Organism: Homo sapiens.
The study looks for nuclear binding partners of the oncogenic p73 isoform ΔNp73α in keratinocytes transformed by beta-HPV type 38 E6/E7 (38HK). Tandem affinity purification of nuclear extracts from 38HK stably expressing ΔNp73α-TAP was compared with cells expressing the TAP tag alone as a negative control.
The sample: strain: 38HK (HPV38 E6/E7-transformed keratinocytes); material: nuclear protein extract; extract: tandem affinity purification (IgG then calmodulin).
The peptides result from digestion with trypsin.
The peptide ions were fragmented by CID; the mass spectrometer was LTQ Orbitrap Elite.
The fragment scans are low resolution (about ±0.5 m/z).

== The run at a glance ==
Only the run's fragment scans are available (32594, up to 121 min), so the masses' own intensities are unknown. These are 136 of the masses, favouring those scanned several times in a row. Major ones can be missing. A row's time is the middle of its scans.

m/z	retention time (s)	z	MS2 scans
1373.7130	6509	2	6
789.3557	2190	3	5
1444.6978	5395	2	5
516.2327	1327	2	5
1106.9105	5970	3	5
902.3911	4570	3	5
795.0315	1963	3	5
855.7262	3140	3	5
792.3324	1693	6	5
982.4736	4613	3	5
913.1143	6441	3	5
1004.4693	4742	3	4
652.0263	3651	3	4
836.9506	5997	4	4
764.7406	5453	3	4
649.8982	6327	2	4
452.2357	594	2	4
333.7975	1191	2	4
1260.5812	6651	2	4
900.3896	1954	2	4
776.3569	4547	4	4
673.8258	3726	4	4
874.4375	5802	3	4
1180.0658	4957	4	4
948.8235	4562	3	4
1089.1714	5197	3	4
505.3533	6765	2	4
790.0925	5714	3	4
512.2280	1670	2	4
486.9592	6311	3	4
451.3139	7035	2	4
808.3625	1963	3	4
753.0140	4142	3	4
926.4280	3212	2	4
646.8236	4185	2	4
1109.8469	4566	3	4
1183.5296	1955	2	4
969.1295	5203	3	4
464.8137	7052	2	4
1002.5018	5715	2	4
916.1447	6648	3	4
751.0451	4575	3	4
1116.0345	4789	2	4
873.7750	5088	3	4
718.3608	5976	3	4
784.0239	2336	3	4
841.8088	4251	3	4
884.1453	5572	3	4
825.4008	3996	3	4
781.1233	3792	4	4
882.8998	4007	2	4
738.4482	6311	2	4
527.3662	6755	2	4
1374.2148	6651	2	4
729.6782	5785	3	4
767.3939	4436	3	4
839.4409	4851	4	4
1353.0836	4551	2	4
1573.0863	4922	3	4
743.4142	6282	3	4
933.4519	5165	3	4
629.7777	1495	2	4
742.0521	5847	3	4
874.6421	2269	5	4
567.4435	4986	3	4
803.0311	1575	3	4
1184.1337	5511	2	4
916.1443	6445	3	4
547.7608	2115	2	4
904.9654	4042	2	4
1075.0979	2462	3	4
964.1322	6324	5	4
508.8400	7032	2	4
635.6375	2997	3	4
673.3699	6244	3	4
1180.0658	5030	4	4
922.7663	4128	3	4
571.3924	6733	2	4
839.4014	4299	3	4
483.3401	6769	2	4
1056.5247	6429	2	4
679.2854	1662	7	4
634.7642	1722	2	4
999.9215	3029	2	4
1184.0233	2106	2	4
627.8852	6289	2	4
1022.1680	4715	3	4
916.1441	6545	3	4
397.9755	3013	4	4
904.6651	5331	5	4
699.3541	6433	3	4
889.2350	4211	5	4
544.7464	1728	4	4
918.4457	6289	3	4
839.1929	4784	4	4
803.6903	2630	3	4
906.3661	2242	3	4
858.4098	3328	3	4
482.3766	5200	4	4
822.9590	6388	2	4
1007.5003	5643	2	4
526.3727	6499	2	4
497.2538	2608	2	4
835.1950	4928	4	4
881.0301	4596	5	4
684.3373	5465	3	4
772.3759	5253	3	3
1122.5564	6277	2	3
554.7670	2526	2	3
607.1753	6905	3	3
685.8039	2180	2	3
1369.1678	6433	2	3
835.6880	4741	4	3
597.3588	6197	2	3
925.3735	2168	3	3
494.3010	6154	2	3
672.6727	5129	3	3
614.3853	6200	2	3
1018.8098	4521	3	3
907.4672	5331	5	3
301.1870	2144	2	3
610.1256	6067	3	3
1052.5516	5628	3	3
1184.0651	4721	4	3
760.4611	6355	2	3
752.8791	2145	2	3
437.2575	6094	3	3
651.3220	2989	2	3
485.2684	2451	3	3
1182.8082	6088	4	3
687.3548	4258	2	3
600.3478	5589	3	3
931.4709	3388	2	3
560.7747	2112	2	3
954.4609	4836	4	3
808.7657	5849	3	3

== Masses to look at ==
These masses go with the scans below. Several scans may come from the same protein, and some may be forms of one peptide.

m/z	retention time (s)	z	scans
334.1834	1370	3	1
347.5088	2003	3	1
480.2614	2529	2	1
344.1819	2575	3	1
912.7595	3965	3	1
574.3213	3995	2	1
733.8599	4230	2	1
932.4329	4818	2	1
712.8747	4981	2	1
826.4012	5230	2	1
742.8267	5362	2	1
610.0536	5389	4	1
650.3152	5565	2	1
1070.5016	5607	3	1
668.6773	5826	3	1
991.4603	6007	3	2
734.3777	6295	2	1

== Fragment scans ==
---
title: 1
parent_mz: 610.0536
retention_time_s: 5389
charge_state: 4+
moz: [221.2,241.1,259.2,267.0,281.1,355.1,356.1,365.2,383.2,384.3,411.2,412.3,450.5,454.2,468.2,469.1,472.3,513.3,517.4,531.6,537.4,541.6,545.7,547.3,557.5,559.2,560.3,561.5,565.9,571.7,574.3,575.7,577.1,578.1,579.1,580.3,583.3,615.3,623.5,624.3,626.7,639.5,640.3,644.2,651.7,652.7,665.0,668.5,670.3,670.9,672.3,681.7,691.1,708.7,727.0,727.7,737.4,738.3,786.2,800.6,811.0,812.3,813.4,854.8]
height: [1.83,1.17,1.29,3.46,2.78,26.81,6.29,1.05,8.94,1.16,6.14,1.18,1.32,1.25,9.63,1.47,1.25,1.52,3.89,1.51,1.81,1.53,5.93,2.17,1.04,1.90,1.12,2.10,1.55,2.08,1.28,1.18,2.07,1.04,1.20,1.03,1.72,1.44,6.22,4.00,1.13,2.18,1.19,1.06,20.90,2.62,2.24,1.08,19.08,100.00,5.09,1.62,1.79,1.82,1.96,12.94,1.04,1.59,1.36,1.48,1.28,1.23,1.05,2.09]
Marked peaks: 411.2 b4-18, 412.3 b4-18 M+1, 468.2 b5-18, 469.1 b5-18 M+1, 517.4 y8^2+, 623.5 y10^2+, 651.7 y16^3+, 670.3 y17^3+, 854.8 y14^2+
Rank 1: EEGLGFPSFLDPDRHFLSAFR
Conf.: 99%

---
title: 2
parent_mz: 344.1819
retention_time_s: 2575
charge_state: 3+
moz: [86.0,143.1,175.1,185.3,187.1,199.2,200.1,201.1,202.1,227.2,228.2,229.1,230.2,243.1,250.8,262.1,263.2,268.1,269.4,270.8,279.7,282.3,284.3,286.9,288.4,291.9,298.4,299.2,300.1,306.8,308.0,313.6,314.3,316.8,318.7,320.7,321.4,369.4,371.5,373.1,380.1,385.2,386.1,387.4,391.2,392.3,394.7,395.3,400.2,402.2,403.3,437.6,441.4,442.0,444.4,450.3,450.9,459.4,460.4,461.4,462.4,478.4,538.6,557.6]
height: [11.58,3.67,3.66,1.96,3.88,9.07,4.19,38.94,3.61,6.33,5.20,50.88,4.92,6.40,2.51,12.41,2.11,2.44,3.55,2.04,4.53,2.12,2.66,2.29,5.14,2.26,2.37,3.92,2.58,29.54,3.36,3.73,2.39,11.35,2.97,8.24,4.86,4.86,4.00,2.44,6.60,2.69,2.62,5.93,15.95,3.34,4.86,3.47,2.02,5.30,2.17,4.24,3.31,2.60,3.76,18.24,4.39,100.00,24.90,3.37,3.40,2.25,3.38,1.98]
Marked peaks: 86.0 imm L/I, 175.1 y1, 243.1 b2, 262.1 y2, 306.8 y7^3+, 320.7 b5^2+, 380.1 b3, 391.2 y3, 392.3 y3 M+1, 450.3 y7-18^2+, 459.4 y7^2+
Rank 1: LEHLFESR
Conf.: 99%

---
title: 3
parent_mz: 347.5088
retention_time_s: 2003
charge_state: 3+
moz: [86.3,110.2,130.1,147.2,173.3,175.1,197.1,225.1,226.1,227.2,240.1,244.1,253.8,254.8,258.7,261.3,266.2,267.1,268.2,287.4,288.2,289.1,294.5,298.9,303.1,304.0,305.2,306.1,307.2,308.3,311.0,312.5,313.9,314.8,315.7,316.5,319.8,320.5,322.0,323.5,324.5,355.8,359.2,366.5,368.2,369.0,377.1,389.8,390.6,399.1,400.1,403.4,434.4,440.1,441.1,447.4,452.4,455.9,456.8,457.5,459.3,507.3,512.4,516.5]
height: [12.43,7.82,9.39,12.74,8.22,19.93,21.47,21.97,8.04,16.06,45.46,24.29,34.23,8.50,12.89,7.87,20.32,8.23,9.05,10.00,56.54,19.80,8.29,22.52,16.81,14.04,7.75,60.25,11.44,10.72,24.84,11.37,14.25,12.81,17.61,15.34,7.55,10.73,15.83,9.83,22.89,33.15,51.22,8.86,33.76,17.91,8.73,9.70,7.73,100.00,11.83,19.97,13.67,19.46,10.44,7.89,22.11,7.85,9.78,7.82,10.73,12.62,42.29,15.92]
Marked peaks: 86.3 imm L/I, 110.2 imm H, 175.1 y1, 244.1 b2, 258.7 y4^2+, 288.2 y2, 303.1 a3, 319.8 b6^2+, 355.8 y6^2+, 368.2 b7-18^2+, 399.1 y7^2+, 403.4 y3, 456.8 y8^2+
Rank 1: QDSGHLDLR
Conf.: 99%

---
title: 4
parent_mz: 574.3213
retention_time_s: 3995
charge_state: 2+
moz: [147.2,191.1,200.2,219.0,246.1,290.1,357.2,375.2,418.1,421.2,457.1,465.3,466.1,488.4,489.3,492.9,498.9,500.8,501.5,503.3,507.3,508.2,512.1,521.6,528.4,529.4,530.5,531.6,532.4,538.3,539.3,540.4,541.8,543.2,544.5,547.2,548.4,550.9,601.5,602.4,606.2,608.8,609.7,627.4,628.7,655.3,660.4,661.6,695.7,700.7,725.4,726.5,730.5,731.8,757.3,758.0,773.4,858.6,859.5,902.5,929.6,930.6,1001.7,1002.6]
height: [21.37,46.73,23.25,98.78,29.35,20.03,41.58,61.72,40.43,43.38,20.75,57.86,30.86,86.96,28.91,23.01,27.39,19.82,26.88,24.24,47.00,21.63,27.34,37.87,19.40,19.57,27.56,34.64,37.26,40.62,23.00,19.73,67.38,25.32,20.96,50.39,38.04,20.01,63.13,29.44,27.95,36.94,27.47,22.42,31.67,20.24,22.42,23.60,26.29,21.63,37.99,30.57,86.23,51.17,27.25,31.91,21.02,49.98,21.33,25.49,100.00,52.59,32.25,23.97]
Marked peaks: 147.2 y1, 191.1 a2, 219.0 b2, 246.1 y2, 290.1 b3, 375.2 y3, 418.1 b4, 465.3 y8^2+, 488.4 y4, 489.3 y4 M+1, 500.8 y9^2+, 529.4 b5-18, 547.2 b5, 601.5 y5, 602.4 y5 M+1, 660.4 b6, 730.5 y6, 773.4 b7, 858.6 y7, 859.5 y7 M+1, 902.5 b8, 929.6 y8, 930.6 y8 M+1, 1001.7 b9, 1002.6 b9 M+1
Rank 1: FAAQELIEVK
Conf.: 99%

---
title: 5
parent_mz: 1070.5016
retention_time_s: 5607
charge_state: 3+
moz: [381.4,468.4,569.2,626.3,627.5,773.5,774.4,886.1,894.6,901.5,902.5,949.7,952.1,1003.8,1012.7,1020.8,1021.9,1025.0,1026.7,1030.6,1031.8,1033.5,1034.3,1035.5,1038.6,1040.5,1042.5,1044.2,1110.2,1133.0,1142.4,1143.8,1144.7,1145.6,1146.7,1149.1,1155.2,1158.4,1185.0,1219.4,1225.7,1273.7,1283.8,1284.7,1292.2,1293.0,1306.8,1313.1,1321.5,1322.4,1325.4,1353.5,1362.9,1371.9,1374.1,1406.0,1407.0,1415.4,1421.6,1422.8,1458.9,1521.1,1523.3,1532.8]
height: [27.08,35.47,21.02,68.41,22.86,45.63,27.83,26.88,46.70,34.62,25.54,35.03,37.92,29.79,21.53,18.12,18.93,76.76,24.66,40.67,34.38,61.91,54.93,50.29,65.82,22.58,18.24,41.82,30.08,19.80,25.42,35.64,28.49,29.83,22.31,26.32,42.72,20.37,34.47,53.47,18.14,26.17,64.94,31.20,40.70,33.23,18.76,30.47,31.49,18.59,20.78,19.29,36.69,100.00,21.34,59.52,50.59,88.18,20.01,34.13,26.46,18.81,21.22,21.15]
Marked peaks: 381.4 y3, 468.4 y4, 569.2 y5, 626.3 y6, 627.5 y6 M+1, 773.5 y7, 774.4 y7 M+1, 894.6 b17^2+, 901.5 y8, 902.5 y8 M+1, 952.1 b18^2+, 1030.6 y9, 1033.5 b19^2+, 1143.8 y10, 1144.7 y10 M+1, 1145.6 b21-18^2+, 1273.7 b11, 1292.2 b23^2+, 1306.8 y11, 1421.6 y12, 1521.1 y13
Rank 1: EESFRDPAEVLGTGAEVDYLEQFGTSSFK at M+1
Conf.: 40%

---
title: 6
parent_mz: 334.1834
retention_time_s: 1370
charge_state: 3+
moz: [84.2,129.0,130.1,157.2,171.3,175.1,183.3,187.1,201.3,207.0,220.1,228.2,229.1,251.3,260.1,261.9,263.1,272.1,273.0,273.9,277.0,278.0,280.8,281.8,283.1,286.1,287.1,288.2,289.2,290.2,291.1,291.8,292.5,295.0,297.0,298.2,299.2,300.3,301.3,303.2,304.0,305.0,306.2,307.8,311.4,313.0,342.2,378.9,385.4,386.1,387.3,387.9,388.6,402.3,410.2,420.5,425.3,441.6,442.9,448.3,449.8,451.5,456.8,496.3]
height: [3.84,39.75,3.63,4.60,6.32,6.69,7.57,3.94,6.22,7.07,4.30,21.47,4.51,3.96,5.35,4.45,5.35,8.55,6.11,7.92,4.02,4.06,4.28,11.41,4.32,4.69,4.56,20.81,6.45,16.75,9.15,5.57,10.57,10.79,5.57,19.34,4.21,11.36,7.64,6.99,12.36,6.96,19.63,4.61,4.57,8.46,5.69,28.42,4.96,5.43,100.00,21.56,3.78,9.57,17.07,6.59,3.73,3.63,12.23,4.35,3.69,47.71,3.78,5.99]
Marked peaks: 175.1 y1, 228.2 b2, 281.8 y4^2+, 288.2 y2, 300.3 b5^2+, 387.3 y6^2+, 402.3 y3, 451.5 y7^2+
Rank 1: VKPNC(+57.02)NLR
Conf.: 98%

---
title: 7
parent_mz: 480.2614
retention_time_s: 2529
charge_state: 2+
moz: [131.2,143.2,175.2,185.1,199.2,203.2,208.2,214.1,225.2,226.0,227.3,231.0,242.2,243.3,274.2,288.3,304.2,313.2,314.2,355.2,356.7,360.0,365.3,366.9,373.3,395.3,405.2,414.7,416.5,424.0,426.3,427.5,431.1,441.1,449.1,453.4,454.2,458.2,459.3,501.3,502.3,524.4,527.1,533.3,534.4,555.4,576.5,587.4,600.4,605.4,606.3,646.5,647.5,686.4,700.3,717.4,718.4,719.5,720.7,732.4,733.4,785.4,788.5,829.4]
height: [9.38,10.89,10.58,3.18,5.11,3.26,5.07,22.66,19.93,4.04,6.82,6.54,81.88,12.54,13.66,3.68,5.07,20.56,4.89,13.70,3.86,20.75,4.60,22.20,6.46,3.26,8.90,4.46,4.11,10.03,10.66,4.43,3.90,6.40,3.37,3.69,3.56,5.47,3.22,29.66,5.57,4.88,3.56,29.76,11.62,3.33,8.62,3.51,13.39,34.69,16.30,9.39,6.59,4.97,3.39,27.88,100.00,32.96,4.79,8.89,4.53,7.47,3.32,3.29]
Marked peaks: 175.2 y1, 214.1 a2, 225.2 b2-17, 242.2 b2, 304.2 y2, 355.2 b3, 360.0 y6^2+, 405.2 y3, 424.0 y7^2+, 458.2 y4-18, 555.4 b5, 605.4 y5, 606.3 y5 M+1, 700.3 y6-18, 718.4 y6, 719.5 y6 M+1, 785.4 b7, 829.4 y7-17
Rank 1: LQLEATER
Conf.: 80%

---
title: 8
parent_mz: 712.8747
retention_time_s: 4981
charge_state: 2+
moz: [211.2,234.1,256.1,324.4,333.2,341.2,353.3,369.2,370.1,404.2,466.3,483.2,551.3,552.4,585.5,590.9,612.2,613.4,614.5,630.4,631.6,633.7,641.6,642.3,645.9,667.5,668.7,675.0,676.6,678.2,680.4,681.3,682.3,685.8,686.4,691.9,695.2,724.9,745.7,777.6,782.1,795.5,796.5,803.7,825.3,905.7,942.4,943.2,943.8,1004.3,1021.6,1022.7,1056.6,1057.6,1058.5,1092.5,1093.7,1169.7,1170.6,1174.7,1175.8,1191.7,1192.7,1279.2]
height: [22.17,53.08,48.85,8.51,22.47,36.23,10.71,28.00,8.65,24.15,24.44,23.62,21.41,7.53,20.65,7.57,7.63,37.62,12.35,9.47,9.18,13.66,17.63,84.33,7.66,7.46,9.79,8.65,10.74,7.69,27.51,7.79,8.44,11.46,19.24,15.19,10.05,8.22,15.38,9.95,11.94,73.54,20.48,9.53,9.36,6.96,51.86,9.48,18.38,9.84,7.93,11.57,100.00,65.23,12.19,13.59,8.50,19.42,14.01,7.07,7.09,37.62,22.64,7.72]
Marked peaks: 234.1 y2, 256.1 b3, 333.2 y3, 369.2 b4, 370.1 b4 M+1, 404.2 y4, 466.3 b5-17, 483.2 b5, 551.3 y5, 552.4 y5 M+1, 585.5 y10^2+, 612.2 b6-18, 613.4 b6-17, 614.5 b6-17 M+1, 630.4 b6, 642.3 y11^2+, 680.4 y6, 681.3 y6 M+1, 795.5 y7, 796.5 y7 M+1, 942.4 y8, 1021.6 b9, 1056.6 y9, 1057.6 y9 M+1, 1092.5 b10, 1093.7 b10 M+1, 1169.7 y10, 1170.6 y10 M+1, 1174.7 b11-17, 1191.7 b11, 1192.7 b11 M+1
Rank 1: AALLNFDEFAVSK
Conf.: 99%

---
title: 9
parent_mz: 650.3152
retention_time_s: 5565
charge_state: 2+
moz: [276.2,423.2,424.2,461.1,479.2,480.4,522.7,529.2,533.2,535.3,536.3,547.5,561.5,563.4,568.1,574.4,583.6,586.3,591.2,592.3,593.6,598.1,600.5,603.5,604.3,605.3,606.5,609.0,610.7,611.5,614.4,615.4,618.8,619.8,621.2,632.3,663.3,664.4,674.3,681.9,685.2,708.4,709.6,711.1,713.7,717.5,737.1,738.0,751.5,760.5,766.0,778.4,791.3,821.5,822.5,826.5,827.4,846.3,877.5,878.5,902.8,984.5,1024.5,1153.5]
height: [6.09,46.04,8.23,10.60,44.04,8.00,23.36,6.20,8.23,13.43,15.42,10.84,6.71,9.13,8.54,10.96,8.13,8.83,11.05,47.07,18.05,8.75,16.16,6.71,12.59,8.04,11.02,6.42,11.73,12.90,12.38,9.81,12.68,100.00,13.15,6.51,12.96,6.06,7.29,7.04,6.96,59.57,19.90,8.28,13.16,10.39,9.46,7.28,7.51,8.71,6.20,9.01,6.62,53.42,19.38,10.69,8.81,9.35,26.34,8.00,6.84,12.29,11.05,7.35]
Marked peaks: 276.2 y2, 423.2 y3, 424.2 y3 M+1, 461.1 b4-18, 479.2 b4, 480.4 b4 M+1, 592.3 b5, 600.5 y10^2+, 663.3 b6, 664.4 b6 M+1, 708.4 y6, 709.6 y6 M+1, 778.4 b7, 821.5 y7, 822.5 y7 M+1, 877.5 b8, 878.5 b8 M+1, 984.5 y8, 1024.5 b9, 1153.5 b10
Rank 1: (+43.01)-GTNYLADVFEK
Conf.: 90%

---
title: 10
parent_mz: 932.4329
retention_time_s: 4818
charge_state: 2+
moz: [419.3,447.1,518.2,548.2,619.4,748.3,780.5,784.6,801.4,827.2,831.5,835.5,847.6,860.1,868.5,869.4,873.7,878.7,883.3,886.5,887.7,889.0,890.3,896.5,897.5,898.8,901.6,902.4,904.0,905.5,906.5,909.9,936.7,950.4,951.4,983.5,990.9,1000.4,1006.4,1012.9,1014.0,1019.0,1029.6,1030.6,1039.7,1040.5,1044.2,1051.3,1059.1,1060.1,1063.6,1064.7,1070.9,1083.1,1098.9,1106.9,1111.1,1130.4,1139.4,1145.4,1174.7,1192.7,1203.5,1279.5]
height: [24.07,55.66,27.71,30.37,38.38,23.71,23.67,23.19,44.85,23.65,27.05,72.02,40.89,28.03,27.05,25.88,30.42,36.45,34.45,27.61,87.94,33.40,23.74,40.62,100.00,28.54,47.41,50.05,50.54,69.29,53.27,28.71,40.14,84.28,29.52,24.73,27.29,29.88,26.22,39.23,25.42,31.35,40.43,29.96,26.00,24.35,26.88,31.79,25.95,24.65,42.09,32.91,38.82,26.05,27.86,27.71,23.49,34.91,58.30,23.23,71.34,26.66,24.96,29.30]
Marked peaks: 419.3 y3, 619.4 y5, 801.4 b8, 835.5 y7, 847.6 y15^2+, 896.5 b9-18, 904.0 y16^2+, 950.4 y8, 951.4 y8 M+1, 1029.6 b10, 1030.6 b10 M+1, 1063.6 y9, 1064.7 y9 M+1, 1192.7 y10, 1279.5 y11
Rank 1: GIGLDESELDSEAELMR
Conf.: 99%

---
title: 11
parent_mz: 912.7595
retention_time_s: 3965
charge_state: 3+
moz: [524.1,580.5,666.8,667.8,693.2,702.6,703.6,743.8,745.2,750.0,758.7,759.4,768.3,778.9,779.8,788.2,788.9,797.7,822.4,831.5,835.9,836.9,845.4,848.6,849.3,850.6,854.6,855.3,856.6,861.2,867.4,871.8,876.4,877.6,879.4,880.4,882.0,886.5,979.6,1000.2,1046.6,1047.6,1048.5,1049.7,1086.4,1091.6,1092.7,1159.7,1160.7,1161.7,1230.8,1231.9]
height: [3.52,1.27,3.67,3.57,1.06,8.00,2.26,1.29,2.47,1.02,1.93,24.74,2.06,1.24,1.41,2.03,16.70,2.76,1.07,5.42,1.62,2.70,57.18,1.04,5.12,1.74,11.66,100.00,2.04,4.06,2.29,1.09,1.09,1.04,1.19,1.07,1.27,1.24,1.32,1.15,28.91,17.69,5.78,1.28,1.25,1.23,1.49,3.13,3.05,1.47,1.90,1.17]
Marked peaks: none
Rank 1: no reliable match

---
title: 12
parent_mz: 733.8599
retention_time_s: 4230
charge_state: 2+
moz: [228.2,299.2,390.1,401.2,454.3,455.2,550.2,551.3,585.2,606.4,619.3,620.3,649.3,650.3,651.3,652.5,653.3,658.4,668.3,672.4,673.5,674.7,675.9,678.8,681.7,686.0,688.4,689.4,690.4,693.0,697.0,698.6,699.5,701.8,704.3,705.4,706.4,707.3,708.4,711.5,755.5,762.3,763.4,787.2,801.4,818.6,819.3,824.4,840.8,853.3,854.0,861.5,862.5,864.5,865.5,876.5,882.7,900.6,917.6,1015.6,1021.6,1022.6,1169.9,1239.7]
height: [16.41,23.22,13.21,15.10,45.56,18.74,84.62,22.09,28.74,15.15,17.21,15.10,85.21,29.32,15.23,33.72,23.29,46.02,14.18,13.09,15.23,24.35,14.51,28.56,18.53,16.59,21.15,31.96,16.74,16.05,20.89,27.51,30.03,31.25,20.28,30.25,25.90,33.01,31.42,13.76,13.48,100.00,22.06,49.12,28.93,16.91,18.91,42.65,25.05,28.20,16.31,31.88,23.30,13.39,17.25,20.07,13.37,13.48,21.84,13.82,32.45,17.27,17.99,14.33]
Marked peaks: 228.2 b2, 299.2 b3, 390.1 y3, 550.2 y4, 551.3 y4 M+1, 606.4 b5, 649.3 y5, 650.3 y5 M+1, 688.4 b6-17, 705.4 b6, 762.3 y6, 763.4 y6 M+1, 801.4 b7-17, 818.6 b7, 861.5 y7, 917.6 b8, 1021.6 y8, 1022.6 y8 M+1, 1239.7 y10
Rank 1: LNAFC(+57.02)VIVC(+57.02)NEK
Conf.: 99%

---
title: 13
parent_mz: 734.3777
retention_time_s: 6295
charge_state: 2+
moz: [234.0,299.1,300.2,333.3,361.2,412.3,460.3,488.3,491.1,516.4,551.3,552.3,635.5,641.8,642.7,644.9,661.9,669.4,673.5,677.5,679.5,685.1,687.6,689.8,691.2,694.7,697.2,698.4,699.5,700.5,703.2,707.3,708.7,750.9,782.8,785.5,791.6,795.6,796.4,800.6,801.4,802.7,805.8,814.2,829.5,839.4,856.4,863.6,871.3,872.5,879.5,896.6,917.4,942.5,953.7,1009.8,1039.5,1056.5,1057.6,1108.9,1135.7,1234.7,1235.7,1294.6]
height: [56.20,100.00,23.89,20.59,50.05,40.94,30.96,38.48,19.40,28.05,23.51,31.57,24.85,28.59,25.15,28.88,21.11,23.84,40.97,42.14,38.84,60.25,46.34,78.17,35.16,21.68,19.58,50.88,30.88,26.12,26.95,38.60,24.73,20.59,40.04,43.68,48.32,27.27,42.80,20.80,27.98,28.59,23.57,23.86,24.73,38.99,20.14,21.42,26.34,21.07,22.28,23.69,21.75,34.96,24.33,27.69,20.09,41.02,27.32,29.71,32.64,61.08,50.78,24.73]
Against scan 8, this peptide measures about 43.01 Da heavier. Shared peaks include that scan's y2, y3, y5, y7, y8, y9 and y11^2+. Moved by the same mass: scan 8's b3 to 299.1, b4 to 412.3, b6 to 673.5, b10 to 1135.7, b11 to 1234.7.
Marked peaks: 234.0 y2, 299.1 b3, 333.3 y3, 412.3 b4, 551.3 y5, 641.8 y11^2+, 673.5 b6, 677.5 y12^2+, 795.6 y7, 917.4 b8, 942.5 y8, 1039.5 y9-17, 1056.5 y9, 1057.6 y9 M+1, 1135.7 b10, 1234.7 b11, 1235.7 b11 M+1
Rank 1: (+43.01)-AALLNFDEFAVSK
Conf.: 85%

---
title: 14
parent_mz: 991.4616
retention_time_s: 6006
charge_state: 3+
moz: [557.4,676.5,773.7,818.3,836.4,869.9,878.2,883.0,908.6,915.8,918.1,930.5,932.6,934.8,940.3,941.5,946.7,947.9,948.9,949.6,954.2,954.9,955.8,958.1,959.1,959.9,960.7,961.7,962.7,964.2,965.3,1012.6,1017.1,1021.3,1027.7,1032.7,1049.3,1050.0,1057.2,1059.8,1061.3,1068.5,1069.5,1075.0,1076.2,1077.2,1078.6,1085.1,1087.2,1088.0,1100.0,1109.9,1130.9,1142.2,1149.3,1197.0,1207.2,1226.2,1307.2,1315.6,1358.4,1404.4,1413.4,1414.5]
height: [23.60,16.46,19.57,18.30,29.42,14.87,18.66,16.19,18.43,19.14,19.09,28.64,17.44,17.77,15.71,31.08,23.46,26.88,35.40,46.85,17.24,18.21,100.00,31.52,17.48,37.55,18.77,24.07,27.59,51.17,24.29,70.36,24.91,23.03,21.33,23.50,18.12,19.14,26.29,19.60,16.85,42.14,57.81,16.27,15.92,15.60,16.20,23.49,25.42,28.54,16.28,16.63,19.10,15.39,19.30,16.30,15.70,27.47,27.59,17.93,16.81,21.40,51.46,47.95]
Marked peaks: 557.4 y5-18, 676.5 y6, 818.3 y7-18, 836.4 y7, 949.6 y8, 955.8 b16^2+, 1068.5 b18^2+, 1087.2 y18^2+, 1404.4 b24-18^2+, 1413.4 b24^2+
Rank 1: TSSFTFQNPYSDEIEYIIC(+57.02)TNTNVK at M+1
Conf.: 55%

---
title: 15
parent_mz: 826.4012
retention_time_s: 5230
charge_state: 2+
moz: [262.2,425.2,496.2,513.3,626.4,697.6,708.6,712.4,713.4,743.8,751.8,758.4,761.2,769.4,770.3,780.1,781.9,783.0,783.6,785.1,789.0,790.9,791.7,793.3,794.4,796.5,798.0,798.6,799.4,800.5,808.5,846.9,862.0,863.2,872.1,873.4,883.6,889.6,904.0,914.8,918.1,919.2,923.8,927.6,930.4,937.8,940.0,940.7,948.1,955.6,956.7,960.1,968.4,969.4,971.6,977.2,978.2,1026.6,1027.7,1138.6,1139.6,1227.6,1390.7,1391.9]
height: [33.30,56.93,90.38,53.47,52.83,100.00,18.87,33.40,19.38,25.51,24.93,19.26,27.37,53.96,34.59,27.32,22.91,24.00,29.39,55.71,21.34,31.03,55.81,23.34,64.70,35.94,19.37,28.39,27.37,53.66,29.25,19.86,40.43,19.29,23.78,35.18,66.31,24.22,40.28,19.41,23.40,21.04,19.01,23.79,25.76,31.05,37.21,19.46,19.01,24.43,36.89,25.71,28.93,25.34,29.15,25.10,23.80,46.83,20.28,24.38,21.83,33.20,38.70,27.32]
Marked peaks: 262.2 y2, 425.2 y3, 496.2 y4, 513.3 b5, 626.4 b6, 712.4 y6, 713.4 y6 M+1, 769.4 y7, 770.3 y7 M+1, 808.5 b8-18, 883.6 b9, 955.6 y9, 1026.6 y10, 1138.6 b12-18, 1139.6 y11, 1227.6 b13, 1390.7 b14
Rank 1: (+43.01)-LAVDALAEGGSEAYSR
Conf.: 90%

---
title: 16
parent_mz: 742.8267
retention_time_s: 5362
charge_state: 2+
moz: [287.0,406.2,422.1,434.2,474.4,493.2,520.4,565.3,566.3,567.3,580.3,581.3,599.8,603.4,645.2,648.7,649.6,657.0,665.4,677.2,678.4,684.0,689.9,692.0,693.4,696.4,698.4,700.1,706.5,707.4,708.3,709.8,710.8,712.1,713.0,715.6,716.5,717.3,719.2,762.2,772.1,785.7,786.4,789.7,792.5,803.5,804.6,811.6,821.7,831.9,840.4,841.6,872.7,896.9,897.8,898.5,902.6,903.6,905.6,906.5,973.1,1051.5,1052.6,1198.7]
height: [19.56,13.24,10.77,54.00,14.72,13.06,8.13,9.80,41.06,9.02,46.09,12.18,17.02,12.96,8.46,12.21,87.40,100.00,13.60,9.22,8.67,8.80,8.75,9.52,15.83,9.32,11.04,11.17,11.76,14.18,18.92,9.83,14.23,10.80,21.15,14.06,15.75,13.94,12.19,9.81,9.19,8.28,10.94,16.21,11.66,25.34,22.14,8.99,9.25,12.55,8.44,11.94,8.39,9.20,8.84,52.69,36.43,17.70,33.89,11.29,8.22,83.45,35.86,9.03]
Marked peaks: 287.0 b2, 406.2 a3, 422.1 y3, 434.2 b3, 493.2 y4, 580.3 y5, 581.3 y5 M+1, 599.8 y10^2+, 645.2 b5, 657.0 y11^2+, 693.4 y6, 792.5 b6, 840.4 y7, 905.6 b7, 906.5 b7 M+1, 1051.5 y9, 1052.6 y9 M+1, 1198.7 y10
Rank 1: (+43.01)-ENFPNFLSAC(+57.02)DK
Conf.: 85%

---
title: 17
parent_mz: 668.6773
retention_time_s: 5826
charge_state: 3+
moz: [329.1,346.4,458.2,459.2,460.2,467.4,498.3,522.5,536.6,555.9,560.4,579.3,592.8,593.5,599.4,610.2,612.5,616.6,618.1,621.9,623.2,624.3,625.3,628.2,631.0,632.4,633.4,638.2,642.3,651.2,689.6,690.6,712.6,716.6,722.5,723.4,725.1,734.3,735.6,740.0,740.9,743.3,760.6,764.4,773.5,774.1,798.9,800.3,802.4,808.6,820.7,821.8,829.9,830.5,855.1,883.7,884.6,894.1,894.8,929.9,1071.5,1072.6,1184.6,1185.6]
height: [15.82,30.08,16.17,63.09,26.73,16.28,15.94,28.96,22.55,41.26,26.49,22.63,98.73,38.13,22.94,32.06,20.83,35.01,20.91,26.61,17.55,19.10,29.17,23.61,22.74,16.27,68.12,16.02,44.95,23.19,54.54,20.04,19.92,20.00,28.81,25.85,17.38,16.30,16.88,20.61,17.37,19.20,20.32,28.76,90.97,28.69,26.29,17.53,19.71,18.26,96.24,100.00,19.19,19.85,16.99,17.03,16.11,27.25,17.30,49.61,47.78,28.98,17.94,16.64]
Marked peaks: 346.4 y3, 459.2 y4, 460.2 y4 M+1, 467.4 y8^2+, 536.6 b10^2+, 560.4 y5, 592.8 b11^2+, 618.1 y11^2+, 624.3 b6-18, 625.3 b6-17, 642.3 b6, 689.6 y6, 690.6 y6 M+1, 773.5 b14^2+, 802.4 y7-18, 820.7 y7, 829.9 b15^2+, 894.1 b16^2+, 929.9 b17^2+, 1071.5 b10, 1072.6 b10 M+1, 1184.6 b11, 1185.6 b11 M+1
Rank 1: VGELNEQLGMLMETIQAK
Conf.: 99%

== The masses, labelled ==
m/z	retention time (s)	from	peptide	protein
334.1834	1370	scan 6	VKPNC(+57.02)NLR	VPS13C
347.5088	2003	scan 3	QDSGHLDLR	METTL3
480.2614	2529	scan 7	LQLEATER (uncertain)	-
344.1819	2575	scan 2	LEHLFESR	FHOD1
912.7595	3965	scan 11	unknown	-
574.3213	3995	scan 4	FAAQELIEVK	METTL3
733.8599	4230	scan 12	LNAFC(+57.02)VIVC(+57.02)NEK	VPS13C
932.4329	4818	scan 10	GIGLDESELDSEAELMR	TGS1
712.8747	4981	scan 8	AALLNFDEFAVSK	FHOD1
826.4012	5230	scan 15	(+43.01)-LAVDALAEGGSEAYSR	FAM83H
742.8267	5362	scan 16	(+43.01)-ENFPNFLSAC(+57.02)DK	S100A7 (or a close relative)
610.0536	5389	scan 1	EEGLGFPSFLDPDRHFLSAFR	FAM83H
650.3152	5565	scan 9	(+43.01)-GTNYLADVFEK	S100A7
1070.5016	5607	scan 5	EESFRDPAEVLGTGAEVDYLEQFGTSSFK at M+1 (only a guess)	TACC3, if the peptide is right
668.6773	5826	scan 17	VGELNEQLGMLMETIQAK	TBC1D2B
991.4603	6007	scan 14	TSSFTFQNPYSDEIEYIIC(+57.02)TNTNVK at M+1 (uncertain)	ARNT (or a close relative), if the peptide is right
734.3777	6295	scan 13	(+43.01)-AALLNFDEFAVSK	FHOD1

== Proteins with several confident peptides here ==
- Scans 1 and 15: 2 peptides of Protein FAM83H (FAM83H, Q6ZRV2). These scans cover residues 30-45 and 335-355 of its 1179 residues.
- Scans 2, 8 and 13: 2 peptides of FH1/FH2 domain-containing protein 1 (FHOD1, Q9Y613). These scans cover residues 667-674 and 718-730 of its 1164 residues.
- Scans 3 and 4: 2 peptides of N(6)-adenosine-methyltransferase catalytic subunit METTL3 (METTL3, Q86U44). These scans cover residues 28-36 and 123-132 of its 580 residues.
- Scans 6 and 12: 2 peptides of Intermembrane lipid transfer protein VPS13C (VPS13C, Q709C8). These scans cover residues 1090-1101 and 2436-2443 of its 3753 residues.
- Scans 9 and 16: 2 peptides of Protein S100-A7 (S100A7, P31151). These scans cover residues 38-49 and 51-61 of its 101 residues. 1 of the peptides could also come from a close relative.